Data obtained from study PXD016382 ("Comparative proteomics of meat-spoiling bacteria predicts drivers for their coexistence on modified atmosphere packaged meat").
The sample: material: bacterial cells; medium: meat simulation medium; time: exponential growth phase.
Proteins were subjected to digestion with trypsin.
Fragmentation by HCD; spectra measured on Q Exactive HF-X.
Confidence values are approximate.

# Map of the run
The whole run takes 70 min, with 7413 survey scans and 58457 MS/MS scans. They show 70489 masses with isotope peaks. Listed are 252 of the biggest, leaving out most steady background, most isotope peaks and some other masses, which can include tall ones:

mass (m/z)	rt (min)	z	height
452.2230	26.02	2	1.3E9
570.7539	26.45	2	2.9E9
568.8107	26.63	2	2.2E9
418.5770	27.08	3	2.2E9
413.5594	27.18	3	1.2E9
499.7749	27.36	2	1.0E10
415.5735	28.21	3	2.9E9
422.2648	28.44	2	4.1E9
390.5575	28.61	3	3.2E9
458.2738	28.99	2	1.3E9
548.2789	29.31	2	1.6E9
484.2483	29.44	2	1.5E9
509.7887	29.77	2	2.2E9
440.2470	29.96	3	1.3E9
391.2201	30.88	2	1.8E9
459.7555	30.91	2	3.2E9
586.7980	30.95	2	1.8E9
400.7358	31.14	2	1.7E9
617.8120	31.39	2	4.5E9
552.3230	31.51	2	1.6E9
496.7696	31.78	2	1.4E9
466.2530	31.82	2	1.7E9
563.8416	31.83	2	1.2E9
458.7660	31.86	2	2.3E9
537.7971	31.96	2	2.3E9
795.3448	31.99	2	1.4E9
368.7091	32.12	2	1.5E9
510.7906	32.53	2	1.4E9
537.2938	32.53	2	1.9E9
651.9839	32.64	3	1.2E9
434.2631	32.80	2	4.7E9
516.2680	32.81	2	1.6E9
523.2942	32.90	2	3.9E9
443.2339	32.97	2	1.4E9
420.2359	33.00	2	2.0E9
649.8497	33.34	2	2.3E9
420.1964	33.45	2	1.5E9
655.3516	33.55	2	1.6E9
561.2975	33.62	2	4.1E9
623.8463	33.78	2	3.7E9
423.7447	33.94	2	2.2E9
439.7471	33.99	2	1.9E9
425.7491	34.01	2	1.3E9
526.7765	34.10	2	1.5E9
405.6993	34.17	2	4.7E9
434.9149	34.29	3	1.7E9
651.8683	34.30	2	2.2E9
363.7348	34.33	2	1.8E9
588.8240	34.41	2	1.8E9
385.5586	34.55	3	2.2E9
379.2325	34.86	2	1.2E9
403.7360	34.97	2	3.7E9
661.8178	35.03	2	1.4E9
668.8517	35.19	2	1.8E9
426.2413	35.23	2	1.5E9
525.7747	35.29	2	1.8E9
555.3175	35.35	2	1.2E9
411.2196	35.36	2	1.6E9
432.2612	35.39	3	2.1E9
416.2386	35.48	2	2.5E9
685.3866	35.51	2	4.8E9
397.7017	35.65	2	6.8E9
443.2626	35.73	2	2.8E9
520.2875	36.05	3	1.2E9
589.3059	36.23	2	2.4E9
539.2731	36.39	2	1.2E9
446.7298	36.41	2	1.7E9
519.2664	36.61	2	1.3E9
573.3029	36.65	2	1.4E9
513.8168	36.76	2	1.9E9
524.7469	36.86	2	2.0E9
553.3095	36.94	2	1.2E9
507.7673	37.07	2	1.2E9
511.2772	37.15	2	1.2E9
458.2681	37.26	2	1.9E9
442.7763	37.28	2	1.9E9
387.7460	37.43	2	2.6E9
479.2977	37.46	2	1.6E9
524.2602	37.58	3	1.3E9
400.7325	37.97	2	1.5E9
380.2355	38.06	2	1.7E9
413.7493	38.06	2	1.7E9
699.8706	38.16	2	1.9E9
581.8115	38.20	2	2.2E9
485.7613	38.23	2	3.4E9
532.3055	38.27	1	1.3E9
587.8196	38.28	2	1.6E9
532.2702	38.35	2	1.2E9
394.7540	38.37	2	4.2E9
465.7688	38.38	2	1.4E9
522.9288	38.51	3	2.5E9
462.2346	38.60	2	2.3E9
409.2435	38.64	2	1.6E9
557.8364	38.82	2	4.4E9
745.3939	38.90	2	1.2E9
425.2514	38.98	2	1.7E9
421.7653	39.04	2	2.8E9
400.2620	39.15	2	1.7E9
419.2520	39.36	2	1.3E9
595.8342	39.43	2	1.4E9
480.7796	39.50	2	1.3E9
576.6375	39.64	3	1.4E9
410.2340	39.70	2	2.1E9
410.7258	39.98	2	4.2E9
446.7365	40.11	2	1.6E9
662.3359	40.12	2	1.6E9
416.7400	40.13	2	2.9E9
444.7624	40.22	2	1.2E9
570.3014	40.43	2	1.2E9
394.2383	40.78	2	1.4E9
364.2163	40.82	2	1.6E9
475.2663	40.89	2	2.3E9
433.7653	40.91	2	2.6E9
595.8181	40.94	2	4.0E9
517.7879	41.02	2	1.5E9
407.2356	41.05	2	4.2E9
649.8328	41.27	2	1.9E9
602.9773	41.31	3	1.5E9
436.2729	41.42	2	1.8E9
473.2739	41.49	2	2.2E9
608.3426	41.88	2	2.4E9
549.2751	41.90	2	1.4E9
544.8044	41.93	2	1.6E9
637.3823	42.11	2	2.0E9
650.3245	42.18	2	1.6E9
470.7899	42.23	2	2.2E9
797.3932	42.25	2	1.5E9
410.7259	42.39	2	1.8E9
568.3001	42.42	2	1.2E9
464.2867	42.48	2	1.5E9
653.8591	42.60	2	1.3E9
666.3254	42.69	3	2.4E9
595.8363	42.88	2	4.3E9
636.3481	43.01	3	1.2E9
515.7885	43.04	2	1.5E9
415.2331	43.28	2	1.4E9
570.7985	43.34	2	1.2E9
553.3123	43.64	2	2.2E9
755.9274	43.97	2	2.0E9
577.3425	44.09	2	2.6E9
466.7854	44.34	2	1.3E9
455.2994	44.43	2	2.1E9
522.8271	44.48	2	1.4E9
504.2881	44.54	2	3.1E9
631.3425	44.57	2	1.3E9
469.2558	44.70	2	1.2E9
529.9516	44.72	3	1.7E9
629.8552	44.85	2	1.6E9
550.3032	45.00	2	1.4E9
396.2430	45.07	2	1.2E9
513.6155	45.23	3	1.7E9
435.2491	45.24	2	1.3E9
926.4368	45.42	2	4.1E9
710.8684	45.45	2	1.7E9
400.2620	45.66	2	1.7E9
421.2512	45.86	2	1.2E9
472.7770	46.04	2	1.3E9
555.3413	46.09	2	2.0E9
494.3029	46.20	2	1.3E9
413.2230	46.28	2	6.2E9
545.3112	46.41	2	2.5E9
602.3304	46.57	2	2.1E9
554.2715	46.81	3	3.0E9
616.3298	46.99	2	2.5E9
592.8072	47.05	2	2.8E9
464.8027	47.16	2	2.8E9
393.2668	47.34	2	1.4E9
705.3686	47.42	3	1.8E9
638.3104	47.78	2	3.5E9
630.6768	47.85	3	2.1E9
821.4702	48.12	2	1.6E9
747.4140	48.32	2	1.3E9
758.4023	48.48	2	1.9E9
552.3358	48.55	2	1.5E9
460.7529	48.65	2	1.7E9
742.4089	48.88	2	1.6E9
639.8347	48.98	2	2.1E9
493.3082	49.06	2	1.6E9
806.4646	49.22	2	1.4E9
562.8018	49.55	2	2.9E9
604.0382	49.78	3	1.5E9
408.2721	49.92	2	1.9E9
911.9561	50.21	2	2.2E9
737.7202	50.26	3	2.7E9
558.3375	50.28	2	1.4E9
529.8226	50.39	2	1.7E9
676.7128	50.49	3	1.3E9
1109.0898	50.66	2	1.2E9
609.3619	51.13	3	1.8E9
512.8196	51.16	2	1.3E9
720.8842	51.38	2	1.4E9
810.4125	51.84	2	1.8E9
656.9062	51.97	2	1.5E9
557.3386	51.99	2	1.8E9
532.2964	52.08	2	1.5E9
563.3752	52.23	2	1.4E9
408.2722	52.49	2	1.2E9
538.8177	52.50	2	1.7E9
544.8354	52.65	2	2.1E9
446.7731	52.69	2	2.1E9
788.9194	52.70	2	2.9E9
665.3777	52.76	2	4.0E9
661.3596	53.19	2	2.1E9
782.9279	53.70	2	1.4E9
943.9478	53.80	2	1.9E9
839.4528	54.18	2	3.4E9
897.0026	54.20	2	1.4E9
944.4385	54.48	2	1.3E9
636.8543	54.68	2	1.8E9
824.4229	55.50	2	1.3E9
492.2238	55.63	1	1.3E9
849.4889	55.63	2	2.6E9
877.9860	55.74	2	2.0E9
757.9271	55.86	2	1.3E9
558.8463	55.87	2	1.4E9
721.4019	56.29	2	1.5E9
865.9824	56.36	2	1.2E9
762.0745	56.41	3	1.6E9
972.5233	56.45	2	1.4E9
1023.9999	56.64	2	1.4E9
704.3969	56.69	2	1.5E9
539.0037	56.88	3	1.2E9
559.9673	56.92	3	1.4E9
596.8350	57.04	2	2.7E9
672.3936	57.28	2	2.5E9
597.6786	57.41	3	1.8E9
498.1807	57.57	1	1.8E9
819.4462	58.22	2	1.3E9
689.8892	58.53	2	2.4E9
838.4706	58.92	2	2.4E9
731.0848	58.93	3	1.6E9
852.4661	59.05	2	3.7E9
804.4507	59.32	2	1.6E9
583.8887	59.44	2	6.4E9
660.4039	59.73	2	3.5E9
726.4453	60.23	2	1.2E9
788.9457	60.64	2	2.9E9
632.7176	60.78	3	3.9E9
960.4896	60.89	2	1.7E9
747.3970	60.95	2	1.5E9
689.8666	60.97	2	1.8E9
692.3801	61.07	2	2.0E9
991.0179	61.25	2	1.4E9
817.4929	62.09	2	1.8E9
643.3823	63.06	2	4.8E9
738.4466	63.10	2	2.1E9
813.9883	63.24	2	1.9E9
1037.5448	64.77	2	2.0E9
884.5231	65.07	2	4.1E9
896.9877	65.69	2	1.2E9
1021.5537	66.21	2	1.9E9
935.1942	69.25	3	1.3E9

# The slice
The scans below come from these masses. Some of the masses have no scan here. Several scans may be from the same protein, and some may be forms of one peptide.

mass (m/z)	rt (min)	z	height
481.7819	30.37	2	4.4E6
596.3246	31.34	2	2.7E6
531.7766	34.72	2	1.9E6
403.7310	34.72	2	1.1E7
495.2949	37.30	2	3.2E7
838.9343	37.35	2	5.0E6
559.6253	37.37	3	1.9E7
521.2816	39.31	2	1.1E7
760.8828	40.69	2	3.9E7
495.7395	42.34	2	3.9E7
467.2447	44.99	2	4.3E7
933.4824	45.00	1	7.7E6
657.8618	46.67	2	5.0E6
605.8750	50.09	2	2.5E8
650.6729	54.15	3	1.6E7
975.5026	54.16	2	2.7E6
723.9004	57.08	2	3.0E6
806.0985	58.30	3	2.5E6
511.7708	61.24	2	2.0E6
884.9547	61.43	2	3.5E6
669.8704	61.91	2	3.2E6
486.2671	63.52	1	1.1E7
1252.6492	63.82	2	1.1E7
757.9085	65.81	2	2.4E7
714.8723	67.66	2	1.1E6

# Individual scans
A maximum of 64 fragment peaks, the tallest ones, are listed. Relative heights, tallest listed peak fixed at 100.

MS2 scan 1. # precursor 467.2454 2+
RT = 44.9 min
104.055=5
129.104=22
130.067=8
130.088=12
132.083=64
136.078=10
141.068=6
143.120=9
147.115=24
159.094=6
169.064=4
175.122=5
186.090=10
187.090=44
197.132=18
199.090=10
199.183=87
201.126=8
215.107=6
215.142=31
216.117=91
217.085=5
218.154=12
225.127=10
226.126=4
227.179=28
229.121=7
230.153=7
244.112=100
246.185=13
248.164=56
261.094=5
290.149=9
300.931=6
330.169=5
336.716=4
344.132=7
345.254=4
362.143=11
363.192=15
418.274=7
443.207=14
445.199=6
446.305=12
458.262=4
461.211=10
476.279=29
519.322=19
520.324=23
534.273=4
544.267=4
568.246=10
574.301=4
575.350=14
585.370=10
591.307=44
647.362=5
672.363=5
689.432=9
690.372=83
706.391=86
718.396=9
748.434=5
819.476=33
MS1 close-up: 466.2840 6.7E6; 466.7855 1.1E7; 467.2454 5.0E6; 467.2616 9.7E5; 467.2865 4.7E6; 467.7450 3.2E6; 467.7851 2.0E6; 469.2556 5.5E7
Ion assignments:
129.104: y1-H2O+
130.088: y1-NH3+
147.115: y1+
159.094: W immonium
216.117: a2+
230.153: y2-H2O+
244.112: b2+
248.164: y2+
330.169: int LDT
363.192: y3+
445.199: int DLDT
476.279: y4+
591.307: y5+
672.363: y6-H2O+
690.372: y6+
Candidates:
1) GWVDLDTK	99%
Source protein: Protein DltD (dltD, A0A291KH91)

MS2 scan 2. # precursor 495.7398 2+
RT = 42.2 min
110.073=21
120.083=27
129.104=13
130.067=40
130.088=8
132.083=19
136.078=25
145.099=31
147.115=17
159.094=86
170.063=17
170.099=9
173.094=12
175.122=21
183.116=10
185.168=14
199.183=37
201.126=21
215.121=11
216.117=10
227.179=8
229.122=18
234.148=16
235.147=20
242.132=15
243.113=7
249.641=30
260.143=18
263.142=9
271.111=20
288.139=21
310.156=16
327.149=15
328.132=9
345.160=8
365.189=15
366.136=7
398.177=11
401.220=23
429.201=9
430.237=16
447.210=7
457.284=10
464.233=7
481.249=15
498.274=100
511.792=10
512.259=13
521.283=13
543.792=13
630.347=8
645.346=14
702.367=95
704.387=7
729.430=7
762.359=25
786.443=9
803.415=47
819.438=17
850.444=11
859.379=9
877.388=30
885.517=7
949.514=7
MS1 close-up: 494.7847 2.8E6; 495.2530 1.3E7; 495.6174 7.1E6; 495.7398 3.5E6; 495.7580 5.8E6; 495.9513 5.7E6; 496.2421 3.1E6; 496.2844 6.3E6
Ion assignments:
120.083: F immonium
129.104: y1-H2O+
130.088: y1-NH3+
136.078: Y immonium
147.115: y1+
201.126: a2+
229.122: b2+
234.148: y2+
365.189: y3+
512.259: y4+
762.359: y6+
859.379: y7-H2O+
877.388: y7+
Candidates:
1) IDSYFMSK	99%
Source protein: Protein DltD (dltD, A0A291KH91)
Likely also present: WTGFPPER [z=2] - y1+ 175.122, b2+ 288.139, b3+ 345.160, y3+ 401.220, y4+ 498.274, y5+ 645.346, y6+ 702.367, y7+ 803.415

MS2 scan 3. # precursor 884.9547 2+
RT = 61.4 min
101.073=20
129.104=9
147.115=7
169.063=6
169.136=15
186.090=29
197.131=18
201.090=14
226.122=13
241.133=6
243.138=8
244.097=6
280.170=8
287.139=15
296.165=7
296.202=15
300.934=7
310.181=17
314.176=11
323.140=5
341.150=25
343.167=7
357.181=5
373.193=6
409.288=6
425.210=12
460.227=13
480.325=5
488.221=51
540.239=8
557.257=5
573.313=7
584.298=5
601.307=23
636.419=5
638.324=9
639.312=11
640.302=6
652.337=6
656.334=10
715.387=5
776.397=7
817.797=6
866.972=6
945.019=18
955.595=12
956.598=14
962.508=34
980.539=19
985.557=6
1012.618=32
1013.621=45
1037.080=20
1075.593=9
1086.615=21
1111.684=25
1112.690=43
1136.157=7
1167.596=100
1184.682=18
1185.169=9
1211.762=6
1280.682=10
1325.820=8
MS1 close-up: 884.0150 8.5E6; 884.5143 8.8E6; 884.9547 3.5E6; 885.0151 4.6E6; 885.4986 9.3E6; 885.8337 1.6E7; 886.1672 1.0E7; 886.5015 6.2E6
Ion assignments:
101.073: Q immonium
323.140: b3-H2O+
341.150: b3+
373.193: int PQF
460.227: a4+
488.221: b4+
573.313: a5+
584.298: y10++
601.307: b5+
776.397: y7+
1167.596: y10+
1280.682: y11+
Candidates:
1) DPQFIPFFGSSELQR selected as M+1	70%
Source protein: Protein DltD (dltD, A0A291KH91), if the peptide is right

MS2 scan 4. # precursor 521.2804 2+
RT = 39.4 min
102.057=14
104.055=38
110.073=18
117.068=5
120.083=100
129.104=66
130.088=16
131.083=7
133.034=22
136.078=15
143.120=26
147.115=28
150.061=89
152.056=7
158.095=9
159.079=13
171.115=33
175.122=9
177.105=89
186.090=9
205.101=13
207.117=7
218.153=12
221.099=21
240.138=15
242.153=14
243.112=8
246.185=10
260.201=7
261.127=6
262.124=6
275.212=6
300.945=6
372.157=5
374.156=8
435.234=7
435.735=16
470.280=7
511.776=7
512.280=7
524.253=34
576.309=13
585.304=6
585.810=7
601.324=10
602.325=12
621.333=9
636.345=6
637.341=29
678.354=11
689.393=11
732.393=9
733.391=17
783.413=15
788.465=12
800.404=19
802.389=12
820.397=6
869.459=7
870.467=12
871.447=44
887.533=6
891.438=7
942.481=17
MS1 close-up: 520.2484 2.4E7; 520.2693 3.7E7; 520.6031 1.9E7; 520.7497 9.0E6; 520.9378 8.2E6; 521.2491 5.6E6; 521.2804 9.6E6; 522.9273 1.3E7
Ion assignments:
102.057: E immonium
136.078: Y immonium
143.120: a2+
158.095: y1-NH3+
171.115: b2+
175.122: y1+
242.153: b3+
524.253: y4+
637.341: y5+
800.404: y6+
871.447: y7+
942.481: y8+
Candidates:
1) VAAYLGYER	99%
Source protein: Chromate transporter (chrB, A0A1D2LU85)

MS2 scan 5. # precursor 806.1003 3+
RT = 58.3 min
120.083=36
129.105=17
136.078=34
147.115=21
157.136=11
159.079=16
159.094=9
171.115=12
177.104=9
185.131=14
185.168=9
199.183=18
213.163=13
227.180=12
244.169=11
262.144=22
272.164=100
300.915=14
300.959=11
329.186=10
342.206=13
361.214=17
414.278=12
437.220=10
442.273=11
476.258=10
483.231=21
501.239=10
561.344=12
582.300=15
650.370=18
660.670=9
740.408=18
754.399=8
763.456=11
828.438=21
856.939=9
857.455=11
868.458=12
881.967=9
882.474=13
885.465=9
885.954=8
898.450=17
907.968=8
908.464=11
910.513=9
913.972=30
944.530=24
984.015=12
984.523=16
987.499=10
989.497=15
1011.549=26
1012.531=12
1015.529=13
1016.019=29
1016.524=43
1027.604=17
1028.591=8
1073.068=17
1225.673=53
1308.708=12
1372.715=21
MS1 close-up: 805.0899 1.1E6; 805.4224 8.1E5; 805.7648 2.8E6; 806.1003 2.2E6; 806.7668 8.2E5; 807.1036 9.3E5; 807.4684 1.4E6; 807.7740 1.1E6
Ion assignments:
120.083: F immonium
129.105: y1-H2O+
147.115: y1+
159.079: b2+
171.115: int GI
185.168: int IV-CO
199.183: int IL-CO
213.163: int IV
227.180: int IL
244.169: a3+
262.144: y2+
272.164: b3+
342.206: int EIV
361.214: y3+
414.278: a5+
442.273: b5+
740.408: y6+
828.438: y14++
857.455: b10+
868.458: y7+
881.967: y17-CH4SO++
882.474: y17-CH4SO++ M+1
885.465: y16++
898.450: b18-NH3++
913.972: y17++
984.015: y19-CH4SO++
984.523: y19-CH4SO++ M+1
987.499: y18++
1015.529: y8+
1016.019: y19++
1016.524: y19++ M+1
1225.673: y10+
1308.708: y11-CH4SO+
1372.715: y11+
Candidates:
1) TGILGFGGGPSVM[+15.9949]PLFQHEIVDK selected as M+1	99%
Source protein: Chromate transporter (chrB, A0A1D2LU85)

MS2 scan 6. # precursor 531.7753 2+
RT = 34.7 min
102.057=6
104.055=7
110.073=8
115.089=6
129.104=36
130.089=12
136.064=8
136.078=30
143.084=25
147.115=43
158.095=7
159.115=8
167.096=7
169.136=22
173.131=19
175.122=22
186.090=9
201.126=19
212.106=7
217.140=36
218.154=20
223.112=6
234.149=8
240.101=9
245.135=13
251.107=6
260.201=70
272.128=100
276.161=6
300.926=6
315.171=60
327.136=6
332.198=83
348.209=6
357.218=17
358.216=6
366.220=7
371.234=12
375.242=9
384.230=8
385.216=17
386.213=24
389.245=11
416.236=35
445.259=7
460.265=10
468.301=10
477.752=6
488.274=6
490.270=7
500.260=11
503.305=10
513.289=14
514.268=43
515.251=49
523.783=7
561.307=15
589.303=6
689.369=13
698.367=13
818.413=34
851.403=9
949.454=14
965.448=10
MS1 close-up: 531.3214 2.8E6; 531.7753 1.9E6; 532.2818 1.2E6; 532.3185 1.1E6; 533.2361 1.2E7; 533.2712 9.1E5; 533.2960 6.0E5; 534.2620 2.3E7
Ion assignments:
102.057: E immonium
104.055: M immonium
158.095: y1-NH3+
175.122: y1+
217.140: a2+
245.135: b2+
358.216: y3-NH3+
375.242: y3+
490.270: y4+
561.307: y5+
689.369: y6+
818.413: y7+
949.454: y8+
Candidates:
1) IMEQADSLR	99%
Source protein: Serine/threonine protein phosphatase (CNY62_08345, A0A291KH48)

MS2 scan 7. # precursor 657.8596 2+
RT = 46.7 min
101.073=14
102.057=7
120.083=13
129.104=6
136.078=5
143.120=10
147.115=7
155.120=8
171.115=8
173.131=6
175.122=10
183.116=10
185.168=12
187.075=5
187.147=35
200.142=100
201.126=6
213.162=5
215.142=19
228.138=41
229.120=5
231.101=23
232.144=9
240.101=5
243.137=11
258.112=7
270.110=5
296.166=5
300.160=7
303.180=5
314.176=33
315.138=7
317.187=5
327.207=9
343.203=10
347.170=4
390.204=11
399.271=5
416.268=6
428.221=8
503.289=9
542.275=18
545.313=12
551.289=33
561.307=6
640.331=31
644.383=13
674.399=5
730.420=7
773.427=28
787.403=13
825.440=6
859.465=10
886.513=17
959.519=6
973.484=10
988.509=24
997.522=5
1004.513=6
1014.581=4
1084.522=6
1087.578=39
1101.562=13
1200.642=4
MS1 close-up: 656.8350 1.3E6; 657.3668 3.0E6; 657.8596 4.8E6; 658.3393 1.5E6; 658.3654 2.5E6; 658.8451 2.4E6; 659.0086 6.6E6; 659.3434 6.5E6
Ion assignments:
102.057: E immonium
129.104: y1-H2O+
147.115: y1+
200.142: a2+
228.138: b2+
327.207: b3+
390.204: y3+
503.289: y4+
730.420: y6+
859.465: y7+
988.509: y8+
1087.578: y9+
Candidates:
1) NIVEENLLNEK	99%
Source protein: Serine/threonine protein phosphatase (CNY62_08345, A0A291KH48)

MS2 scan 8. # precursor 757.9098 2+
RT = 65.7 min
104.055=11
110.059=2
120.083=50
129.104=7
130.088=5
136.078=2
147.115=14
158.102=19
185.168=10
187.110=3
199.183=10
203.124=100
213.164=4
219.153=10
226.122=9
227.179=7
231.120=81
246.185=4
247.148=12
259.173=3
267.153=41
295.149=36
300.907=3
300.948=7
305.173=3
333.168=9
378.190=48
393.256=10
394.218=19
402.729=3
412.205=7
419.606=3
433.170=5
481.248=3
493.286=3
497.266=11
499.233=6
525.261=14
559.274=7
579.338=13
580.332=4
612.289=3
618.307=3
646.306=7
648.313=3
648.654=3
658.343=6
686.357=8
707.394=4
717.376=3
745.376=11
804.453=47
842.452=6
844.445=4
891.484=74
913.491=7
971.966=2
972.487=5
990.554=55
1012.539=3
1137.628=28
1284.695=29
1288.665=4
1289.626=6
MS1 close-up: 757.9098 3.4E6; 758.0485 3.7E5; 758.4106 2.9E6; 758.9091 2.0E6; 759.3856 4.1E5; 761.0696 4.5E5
Ion assignments:
104.055: M immonium
120.083: F immonium
129.104: y1-H2O+
130.088: y1-NH3+
147.115: y1+
187.110: int VS
203.124: a2+
219.153: int VF-CO
226.122: int PQ
231.120: b2+
246.185: y2+
247.148: int VF
267.153: int FF-CO
295.149: int FF
378.190: b3+
393.256: y3+
394.218: y6-NH3++
402.729: y6++
412.205: int PQW
493.286: int VFFV
497.266: a4+
499.233: int SPQW
525.261: b4+
559.274: int PQWF
579.338: y4+
658.343: int PQWFV
707.394: y5+
804.453: y6+
891.484: y7+
990.554: y8+
1137.628: y9+
1284.695: y10+
Candidates:
1) MVFFVSPQWFVK	99%
Source protein: Protein DltD (dltD, A0A291KH91)

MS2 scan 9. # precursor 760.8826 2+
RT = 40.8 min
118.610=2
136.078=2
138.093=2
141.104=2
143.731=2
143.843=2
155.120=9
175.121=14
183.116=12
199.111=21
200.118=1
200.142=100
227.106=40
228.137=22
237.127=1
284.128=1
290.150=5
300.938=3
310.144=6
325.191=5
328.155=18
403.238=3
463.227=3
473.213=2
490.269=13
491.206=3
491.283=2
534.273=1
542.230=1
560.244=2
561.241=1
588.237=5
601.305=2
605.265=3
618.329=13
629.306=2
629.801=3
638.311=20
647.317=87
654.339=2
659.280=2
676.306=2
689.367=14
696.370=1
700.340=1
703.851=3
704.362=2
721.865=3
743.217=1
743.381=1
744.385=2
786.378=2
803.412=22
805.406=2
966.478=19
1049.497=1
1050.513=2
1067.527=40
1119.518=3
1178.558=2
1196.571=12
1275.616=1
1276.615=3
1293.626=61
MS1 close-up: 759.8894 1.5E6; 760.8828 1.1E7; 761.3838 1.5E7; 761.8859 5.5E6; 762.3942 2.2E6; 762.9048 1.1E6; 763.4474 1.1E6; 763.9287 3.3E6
Ion assignments:
136.078: Y immonium
175.121: y1+
199.111: int PE-CO
200.142: a2+
227.106: int PE
228.137: b2+
290.150: y2+
310.144: int PET-H2O
325.191: b3+
328.155: int PET
403.238: y3+
490.269: y4+
601.305: y5-NH3+
605.265: int PETYN
618.329: y5+
638.311: y11-H2O++
647.317: y11++
676.306: int PETYNA
689.367: y6+
700.340: b6-H2O+
786.378: y7-NH3+
803.412: y7+
966.478: y8+
1067.527: y9+
1178.558: y10-H2O+
1196.571: y10+
1275.616: y11-H2O+
1293.626: y11+
Candidates:
1) NLPETYNAQSLDR	99%
Source protein: Protein DltD (dltD, A0A291KH91)

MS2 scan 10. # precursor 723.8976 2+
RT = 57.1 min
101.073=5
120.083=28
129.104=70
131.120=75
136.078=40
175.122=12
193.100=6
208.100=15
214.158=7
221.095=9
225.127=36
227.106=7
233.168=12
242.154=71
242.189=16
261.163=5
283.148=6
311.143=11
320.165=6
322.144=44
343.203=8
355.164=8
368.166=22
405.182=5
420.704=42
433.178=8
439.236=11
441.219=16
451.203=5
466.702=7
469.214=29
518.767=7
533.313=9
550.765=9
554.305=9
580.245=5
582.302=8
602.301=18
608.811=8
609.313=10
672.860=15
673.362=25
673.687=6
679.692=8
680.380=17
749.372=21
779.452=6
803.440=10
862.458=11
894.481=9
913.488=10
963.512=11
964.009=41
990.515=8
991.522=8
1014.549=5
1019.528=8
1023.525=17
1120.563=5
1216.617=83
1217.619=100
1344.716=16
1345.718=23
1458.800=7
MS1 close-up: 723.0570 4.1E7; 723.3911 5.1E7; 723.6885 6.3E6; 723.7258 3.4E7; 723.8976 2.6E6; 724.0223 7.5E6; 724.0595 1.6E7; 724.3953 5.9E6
Ion assignments:
136.078: Y immonium
175.122: y1+
193.100: a2+
221.095: b2+
320.165: b3+
1014.549: y8+
Candidates:
1) GYVLWDNTPIIR	80%
Source protein: Serine/threonine protein phosphatase (CNY62_08345, A0A291KH48), if the peptide is right

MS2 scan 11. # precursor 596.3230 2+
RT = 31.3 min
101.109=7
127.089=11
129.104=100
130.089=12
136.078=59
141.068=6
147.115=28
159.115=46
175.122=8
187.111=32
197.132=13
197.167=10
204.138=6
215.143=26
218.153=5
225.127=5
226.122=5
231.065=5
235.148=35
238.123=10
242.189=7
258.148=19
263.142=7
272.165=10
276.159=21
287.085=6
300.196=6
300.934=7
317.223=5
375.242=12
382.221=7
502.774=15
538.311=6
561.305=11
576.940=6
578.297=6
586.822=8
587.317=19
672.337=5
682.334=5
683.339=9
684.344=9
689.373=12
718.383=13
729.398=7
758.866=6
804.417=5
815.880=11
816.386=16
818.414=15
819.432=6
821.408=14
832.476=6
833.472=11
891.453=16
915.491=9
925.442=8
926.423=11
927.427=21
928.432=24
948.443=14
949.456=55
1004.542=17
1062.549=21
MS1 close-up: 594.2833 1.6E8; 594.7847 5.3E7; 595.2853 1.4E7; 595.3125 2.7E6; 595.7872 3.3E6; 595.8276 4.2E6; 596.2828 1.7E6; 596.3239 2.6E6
Ion assignments:
101.109: a1+
175.122: y1+
242.189: b2+
375.242: y3+
561.305: y5+
586.822: precursor-H2O++
587.317: precursor-NH3++
672.337: y6-NH3+
684.344: b6-NH3+
689.373: y6+
818.414: y7+
949.456: y8+
1062.549: y9+
Candidates:
1) KIMEQADSLR selected as M+1	90%
Source protein: Serine/threonine protein phosphatase (CNY62_08345, A0A291KH48)

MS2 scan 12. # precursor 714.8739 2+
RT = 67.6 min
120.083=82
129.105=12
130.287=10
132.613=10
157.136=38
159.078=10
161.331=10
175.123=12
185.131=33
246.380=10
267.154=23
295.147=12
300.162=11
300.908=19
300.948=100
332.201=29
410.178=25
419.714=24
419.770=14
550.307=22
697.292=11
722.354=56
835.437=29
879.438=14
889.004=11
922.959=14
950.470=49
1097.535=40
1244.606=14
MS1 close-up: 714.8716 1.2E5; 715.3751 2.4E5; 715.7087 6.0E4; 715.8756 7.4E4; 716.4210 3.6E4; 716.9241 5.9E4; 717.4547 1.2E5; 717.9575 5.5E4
Ion assignments:
120.083: F immonium
157.136: a2+
175.123: y1+
185.131: b2+
267.154: int FF-CO
295.147: int FF
332.201: b3+
410.178: int FFD
550.307: y4+
722.354: y6+
835.437: y7+
879.438: b8+
950.470: y8+
1097.535: y9+
1244.606: y10+
Candidates:
1) ALFFDIGDFIDR	99%
Source protein: Serine/threonine protein phosphatase (CNY62_08345, A0A291KH48)

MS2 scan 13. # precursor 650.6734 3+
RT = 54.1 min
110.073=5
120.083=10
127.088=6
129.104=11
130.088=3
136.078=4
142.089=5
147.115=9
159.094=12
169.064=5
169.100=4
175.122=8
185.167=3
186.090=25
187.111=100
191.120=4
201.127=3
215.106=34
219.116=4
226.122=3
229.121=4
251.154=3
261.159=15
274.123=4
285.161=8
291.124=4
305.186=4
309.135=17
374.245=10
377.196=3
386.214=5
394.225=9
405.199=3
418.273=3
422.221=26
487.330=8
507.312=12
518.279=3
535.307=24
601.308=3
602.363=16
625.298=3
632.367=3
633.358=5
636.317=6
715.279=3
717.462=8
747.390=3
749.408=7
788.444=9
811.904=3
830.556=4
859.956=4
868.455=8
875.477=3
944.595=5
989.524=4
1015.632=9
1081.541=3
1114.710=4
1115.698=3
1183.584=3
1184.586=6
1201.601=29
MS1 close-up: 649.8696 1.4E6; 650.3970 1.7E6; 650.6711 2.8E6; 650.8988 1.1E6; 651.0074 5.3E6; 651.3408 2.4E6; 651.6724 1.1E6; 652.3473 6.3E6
Ion assignments:
110.073: H immonium
129.104: y1-H2O+
130.088: y1-NH3+
147.115: y1+
159.094: W immonium
187.111: a2+
201.127: int DI-CO
215.106: b2+
229.121: int DI
251.154: int HI
261.159: y2+
274.123: int SW
309.135: int GNH
374.245: y3+
386.214: y6-NH3++
422.221: int IGNH
487.330: y4+
601.308: y10++
602.363: y5+
636.317: b6+
715.279: int PDNSWD
749.408: b7+
788.444: y6+
811.904: y14++
868.455: y15++
875.477: y7+
989.524: y8+
1183.584: y10-H2O+
1184.586: y10-NH3+
1201.601: y10+
Candidates:
1) DVIGNHIPDNSWDILNK	99%
Source protein: Protein DltD (dltD, A0A291KH91)
Likely also present: GQVANLSVLIASK [z=2] - b2+ 186.090, b3+ 285.161, y3+ 305.186, y4+ 418.273, y7+ 717.462, y9+ 944.595, y10+ 1015.632

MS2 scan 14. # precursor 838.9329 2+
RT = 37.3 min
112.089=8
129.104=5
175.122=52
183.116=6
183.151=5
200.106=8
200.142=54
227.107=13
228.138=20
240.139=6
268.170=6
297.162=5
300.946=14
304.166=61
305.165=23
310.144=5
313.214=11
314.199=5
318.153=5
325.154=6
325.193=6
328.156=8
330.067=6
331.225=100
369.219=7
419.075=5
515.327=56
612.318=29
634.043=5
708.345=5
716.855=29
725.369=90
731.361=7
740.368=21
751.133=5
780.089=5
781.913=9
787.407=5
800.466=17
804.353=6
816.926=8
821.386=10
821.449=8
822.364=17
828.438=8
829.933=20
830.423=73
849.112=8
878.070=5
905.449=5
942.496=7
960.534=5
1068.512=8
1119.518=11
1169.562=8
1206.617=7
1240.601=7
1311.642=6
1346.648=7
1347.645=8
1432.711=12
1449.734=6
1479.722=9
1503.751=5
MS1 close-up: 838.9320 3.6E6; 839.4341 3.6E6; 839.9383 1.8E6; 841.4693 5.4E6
Against scan 9, this peptide measures about 156.10 Da heavier. Recurring here: scan 9's b2+, b3+ and y1+. Shifted by that mass, divided by the ion's charge: that scan's y11+ to 1449.734 (y12+ here), y11++ to 725.369 (y12++ here).
Ion assignments:
112.089: R-NH3 immonium
175.122: y1+
200.106: int AQ
200.142: a2+
227.107: int PE
228.138: b2+
310.144: int PET-H2O
313.214: y2-H2O+
314.199: y2-NH3+
325.193: b3+
328.156: int PET
331.225: y2+
612.318: y10++
716.855: y12-NH3++
725.369: y12++
781.913: y13++
829.933: precursor-H2O++
830.423: precursor-NH3++
942.496: y8-NH3+
1206.617: y10-NH3+
1346.648: b12+
1347.645: b12+ M+1
1432.711: y12-NH3+
1449.734: y12+
Candidates:
1) NLPETYNAQSLDRR	90%
Source protein: Protein DltD (dltD, A0A291KH91)

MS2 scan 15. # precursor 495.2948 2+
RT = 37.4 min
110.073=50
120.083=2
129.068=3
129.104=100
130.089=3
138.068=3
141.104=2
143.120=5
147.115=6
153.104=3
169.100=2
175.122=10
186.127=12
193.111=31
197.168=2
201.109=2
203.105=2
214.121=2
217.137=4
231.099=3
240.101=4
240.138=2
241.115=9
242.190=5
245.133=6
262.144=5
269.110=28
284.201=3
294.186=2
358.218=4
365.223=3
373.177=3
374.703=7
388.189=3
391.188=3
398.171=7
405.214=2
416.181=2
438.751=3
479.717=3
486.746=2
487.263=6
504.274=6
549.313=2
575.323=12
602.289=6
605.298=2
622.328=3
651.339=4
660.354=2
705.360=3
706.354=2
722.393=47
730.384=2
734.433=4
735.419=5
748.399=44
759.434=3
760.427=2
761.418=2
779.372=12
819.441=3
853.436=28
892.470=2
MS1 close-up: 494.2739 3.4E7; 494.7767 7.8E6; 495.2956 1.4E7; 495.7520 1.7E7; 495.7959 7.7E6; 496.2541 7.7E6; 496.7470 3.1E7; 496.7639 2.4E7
Ion assignments:
120.083: F immonium
129.104: y1-H2O+
130.089: y1-NH3+
147.115: y1+
242.190: b2+
262.144: y2+
373.177: y3-H2O+
374.703: y6++
391.188: y3+
438.751: y7++
504.274: y4+
651.339: y5+
730.384: y6-H2O+
748.399: y6+
Candidates:
1) IKPFLEDK	99%
Source protein: Protein DltD (dltD, A0A291KH91)
Likely also present: HMFGITER [z=2] - y1+ 175.122, b2+ 269.110, y3+ 405.214, b3+ 416.181, y5+ 575.323, y6+ 722.393, y7+ 853.436

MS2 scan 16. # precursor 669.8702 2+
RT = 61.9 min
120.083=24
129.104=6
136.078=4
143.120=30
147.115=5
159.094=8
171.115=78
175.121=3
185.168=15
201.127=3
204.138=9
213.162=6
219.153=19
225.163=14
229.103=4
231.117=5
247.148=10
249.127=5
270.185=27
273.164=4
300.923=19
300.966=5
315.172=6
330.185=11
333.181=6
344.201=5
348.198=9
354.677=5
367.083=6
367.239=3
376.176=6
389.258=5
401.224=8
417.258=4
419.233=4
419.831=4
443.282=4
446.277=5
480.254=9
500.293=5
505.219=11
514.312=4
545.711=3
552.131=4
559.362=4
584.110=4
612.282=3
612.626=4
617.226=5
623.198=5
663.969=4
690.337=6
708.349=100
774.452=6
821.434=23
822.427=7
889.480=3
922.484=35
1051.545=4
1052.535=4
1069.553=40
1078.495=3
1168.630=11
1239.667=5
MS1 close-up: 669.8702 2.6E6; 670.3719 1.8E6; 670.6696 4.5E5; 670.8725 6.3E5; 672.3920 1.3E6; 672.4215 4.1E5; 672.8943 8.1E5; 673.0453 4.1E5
Ion assignments:
120.083: F immonium
129.104: y1-H2O+
143.120: a2+
147.115: y1+
171.115: b2+
204.138: y2+
219.153: int VF-CO
229.103: int PM
231.117: int FT-H2O
247.148: int VF
249.127: int FT
270.185: b3+
315.172: y3-H2O+
330.185: int VFT-H2O
333.181: y3+
348.198: int VFT
354.677: y6++
376.176: int PMF
389.258: a4+
417.258: b4+
419.233: int AVFT
480.254: y4+
500.293: b5-H2O+
505.219: int PMFE
690.337: y6-H2O+
708.349: y6+
821.434: y7+
922.484: y8+
1051.545: y9-H2O+
1052.535: y9-NH3+
1069.553: y9+
1168.630: y10+
1239.667: y11+
Candidates:
1) VAVFTLPMFEGK	99%
Source protein: Protein DltD (dltD, A0A291KH91)

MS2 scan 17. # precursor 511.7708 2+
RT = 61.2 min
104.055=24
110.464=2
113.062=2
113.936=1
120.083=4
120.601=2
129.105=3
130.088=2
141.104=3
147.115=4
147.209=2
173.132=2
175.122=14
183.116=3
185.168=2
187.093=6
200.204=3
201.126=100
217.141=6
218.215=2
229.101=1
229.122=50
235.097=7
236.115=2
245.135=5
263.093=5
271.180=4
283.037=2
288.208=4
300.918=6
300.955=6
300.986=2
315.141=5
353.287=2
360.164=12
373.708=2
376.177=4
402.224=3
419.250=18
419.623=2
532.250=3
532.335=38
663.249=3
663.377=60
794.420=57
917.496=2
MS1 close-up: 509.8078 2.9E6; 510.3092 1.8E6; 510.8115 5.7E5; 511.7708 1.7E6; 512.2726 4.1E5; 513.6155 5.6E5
Ion assignments:
104.055: M immonium
175.122: y1+
201.126: a2+
217.141: int LM-CO
229.122: b2+
235.097: int MM-CO
245.135: int LM
263.093: int MM
271.180: y2-NH3+
288.208: y2+
360.164: b3+
376.177: int LMM
402.224: y3-NH3+
419.250: y3+
532.335: y4+
663.377: y5+
794.420: y6+
Candidates:
1) DLMMIMLR	99%
Source protein: Chromate transporter (chrB, A0A1D2LU85)

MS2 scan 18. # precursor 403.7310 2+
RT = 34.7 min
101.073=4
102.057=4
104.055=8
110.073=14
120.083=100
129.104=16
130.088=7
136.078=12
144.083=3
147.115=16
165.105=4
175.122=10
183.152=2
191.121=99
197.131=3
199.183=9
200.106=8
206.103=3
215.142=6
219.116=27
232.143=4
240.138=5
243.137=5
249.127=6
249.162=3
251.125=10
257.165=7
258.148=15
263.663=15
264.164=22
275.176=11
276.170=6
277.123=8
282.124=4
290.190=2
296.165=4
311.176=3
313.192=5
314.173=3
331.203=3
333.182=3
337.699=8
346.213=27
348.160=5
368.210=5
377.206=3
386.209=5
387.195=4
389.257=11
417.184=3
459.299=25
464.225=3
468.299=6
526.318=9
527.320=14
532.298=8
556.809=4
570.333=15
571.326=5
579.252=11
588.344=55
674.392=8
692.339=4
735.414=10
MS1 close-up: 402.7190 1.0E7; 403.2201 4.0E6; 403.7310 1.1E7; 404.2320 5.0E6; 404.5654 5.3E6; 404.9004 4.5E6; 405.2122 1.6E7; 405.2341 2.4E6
Ion assignments:
101.073: Q immonium
102.057: E immonium
120.083: F immonium
129.104: y1-H2O+
130.088: y1-NH3+
147.115: y1+
191.121: a2+
200.106: int AQ
215.142: int EI-CO
219.116: b2+
243.137: int EI
249.127: int FE-CO
257.165: y2-H2O+
258.148: y2-NH3+
275.176: y2+
277.123: int FE
296.165: int EIA-H2O
313.192: int IAQ
314.173: int EIA
346.213: y3+
348.160: b3+
368.210: y6++
459.299: y4+
570.333: y5-H2O+
588.344: y5+
735.414: y6+
Candidates:
1) AFEIAQK	99%
Source protein: Protein DltD (dltD, A0A291KH91)

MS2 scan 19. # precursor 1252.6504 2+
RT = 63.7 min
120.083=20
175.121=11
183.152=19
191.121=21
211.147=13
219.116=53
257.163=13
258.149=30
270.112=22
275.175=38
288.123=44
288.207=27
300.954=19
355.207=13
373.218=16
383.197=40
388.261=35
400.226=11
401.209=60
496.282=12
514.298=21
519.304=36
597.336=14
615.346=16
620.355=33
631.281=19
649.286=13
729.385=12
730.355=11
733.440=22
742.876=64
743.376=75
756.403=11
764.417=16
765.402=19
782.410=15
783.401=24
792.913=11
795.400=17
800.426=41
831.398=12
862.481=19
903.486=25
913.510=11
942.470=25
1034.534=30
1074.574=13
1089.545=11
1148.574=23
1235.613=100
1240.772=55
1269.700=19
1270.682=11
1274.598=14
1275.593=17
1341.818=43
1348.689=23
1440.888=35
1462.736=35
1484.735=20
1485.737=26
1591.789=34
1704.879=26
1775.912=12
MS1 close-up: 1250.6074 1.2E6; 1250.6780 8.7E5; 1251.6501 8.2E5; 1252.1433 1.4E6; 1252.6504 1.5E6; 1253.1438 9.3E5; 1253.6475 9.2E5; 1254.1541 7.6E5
Ion assignments:
257.163: y2-H2O+
258.149: y2-NH3+
270.112: b3-H2O+
275.175: y2+
288.123: b3+
383.197: b4-H2O+
388.261: y3+
400.226: int ITNA
401.209: b4+
496.282: b5-H2O+
514.298: b5+
519.304: y4+
597.336: b6-H2O+
615.346: b6+
620.355: y5+
729.385: b7+
733.440: y6+
782.410: b8-H2O+
783.401: b8-NH3+
800.426: b8+
862.481: y7+
913.510: b9+
1034.534: y9+
1148.574: y10+
1235.613: y11+
1269.700: b12+
1348.689: y12+
1462.736: y13+
1591.789: y14+
1704.879: y15+
1775.912: y16+
Candidates:
1) ADTIITNALENISNGDELTMIQK	99%
Source protein: Protein DltD (dltD, A0A291KH91)

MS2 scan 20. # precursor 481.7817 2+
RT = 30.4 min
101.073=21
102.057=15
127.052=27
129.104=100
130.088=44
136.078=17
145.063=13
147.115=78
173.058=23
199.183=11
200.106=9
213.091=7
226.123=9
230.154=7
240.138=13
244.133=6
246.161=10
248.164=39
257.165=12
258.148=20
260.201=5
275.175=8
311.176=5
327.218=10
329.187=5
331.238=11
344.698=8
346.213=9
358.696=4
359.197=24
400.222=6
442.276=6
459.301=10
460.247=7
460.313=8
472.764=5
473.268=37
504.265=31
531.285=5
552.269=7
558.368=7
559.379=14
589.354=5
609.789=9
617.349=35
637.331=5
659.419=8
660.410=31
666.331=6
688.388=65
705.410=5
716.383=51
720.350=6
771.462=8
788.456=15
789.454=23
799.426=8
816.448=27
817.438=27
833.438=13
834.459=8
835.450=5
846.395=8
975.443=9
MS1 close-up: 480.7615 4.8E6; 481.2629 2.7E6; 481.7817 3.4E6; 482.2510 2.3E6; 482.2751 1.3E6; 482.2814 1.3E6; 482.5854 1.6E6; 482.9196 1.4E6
Compared with scan 18, this peptide measures about 156.10 Da heavier. Recurring here: that scan's y1+, y2+, y3+ and y4+. Moved by the same mass: scan 18's b3+ to 504.265 (b4+ here).
Ion assignments:
101.073: Q immonium
102.057: E immonium
129.104: y1-H2O+
130.088: y1-NH3+
147.115: y1+
230.154: y4++
257.165: y2-H2O+
258.148: y2-NH3+
275.175: y2+
329.187: y3-NH3+
344.698: b6++
346.213: y3+
442.276: y4-NH3+
459.301: y4+
473.268: precursor-NH3++
504.265: b4+
589.354: a5+
617.349: b5+
688.388: b6+
788.456: a7+
799.426: b7-NH3+
816.448: b7+
Candidates:
1) RAFEIAQK	95%
Source protein: Protein DltD (dltD, A0A291KH91)

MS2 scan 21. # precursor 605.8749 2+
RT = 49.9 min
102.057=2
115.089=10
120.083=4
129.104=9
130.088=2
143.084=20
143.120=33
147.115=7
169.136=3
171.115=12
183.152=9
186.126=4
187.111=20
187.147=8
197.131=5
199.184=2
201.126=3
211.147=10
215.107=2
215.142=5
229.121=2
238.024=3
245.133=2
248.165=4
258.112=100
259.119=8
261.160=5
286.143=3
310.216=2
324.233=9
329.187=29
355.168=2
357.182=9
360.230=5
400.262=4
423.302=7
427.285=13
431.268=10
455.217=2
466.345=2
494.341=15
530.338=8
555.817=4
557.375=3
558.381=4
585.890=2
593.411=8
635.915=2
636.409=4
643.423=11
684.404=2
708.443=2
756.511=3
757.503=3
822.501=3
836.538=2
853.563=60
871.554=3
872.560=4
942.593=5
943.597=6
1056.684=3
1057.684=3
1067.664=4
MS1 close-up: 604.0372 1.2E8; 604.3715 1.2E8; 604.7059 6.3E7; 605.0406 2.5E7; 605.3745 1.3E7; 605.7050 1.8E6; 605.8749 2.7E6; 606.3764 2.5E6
Ion assignments:
115.089: a2+
129.104: y1-H2O+
130.088: y1-NH3+
143.084: b2+
143.120: int VA-CO
147.115: y1+
169.136: int VP-CO
171.115: int VA
183.152: int PI-CO
187.111: int DV-CO
197.131: int VP
211.147: int PI
215.107: int DV
258.112: b3+
261.160: y2+
286.143: int ADV
310.216: int VPI
324.233: int PII
329.187: a4+
357.182: b4+
360.230: y3+
423.302: int VPII
427.285: y8++
431.268: y4+
494.341: int PIIVA
530.338: y5+
593.411: int PIIVAV
643.423: y6+
756.511: y7+
836.538: y8-NH3+
853.563: y8+
1067.664: y10+
Candidates:
1) AADVPIIVAVNK selected as M+1	90%
Source protein: Translation initiation factor IF-2 (infB, A0A1D2K5S3)

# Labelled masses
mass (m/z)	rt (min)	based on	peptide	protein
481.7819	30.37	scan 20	RAFEIAQK	dltD
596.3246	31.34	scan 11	KIMEQADSLR selected as M+1	Serine/threonine protein phosphatase (A0A291KH48)
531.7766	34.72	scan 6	IMEQADSLR	Serine/threonine protein phosphatase (A0A291KH48)
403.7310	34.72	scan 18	AFEIAQK	dltD
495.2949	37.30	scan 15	IKPFLEDK	dltD
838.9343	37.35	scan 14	NLPETYNAQSLDRR	dltD
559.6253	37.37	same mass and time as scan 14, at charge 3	NLPETYNAQSLDRR	dltD
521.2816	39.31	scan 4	VAAYLGYER	chrB
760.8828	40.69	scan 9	NLPETYNAQSLDR	dltD
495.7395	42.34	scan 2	IDSYFMSK	dltD
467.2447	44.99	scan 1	GWVDLDTK	dltD
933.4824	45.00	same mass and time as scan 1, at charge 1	GWVDLDTK	dltD
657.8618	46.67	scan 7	NIVEENLLNEK	Serine/threonine protein phosphatase (A0A291KH48)
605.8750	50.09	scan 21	AADVPIIVAVNK selected as M+1	infB
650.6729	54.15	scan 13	DVIGNHIPDNSWDILNK	dltD
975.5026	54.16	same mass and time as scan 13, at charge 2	DVIGNHIPDNSWDILNK	dltD
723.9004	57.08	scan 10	GYVLWDNTPIIR (uncertain)	Serine/threonine protein phosphatase (A0A291KH48), if the peptide is right
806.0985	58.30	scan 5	TGILGFGGGPSVM[+15.9949]PLFQHEIVDK selected as M+1	chrB
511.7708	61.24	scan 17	DLMMIMLR	chrB
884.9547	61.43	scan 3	DPQFIPFFGSSELQR selected as M+1 (uncertain)	dltD, if the peptide is right
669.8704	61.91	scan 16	VAVFTLPMFEGK	dltD
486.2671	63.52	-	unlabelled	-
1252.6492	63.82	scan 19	ADTIITNALENISNGDELTMIQK	dltD
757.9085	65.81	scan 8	MVFFVSPQWFVK	dltD
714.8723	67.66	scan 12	ALFFDIGDFIDR	Serine/threonine protein phosphatase (A0A291KH48)

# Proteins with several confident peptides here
- Scans 1, 2, 8, 9, 13, 14, 15, 16, 18, 19 and 20: 11 peptides of Protein DltD (dltD, A0A291KH91). These scans cover residues 20-31, 123-134, 180-202, 217-233, 237-257, 377-392 and 401-408 of its 414 residues. Scan 3 may belong here too.
- Scans 4, 5 and 17: 3 peptides of Chromate transporter (chrB, A0A1D2LU85). These scans cover residues 10-40 and 67-75 of its 186 residues.
- Scans 6, 7, 11 and 12: 4 peptides of Serine/threonine protein phosphatase (CNY62_08345, A0A291KH48). These scans cover residues 42-53, 355-364 and 439-449 of its 450 residues. Scan 10 may belong here too.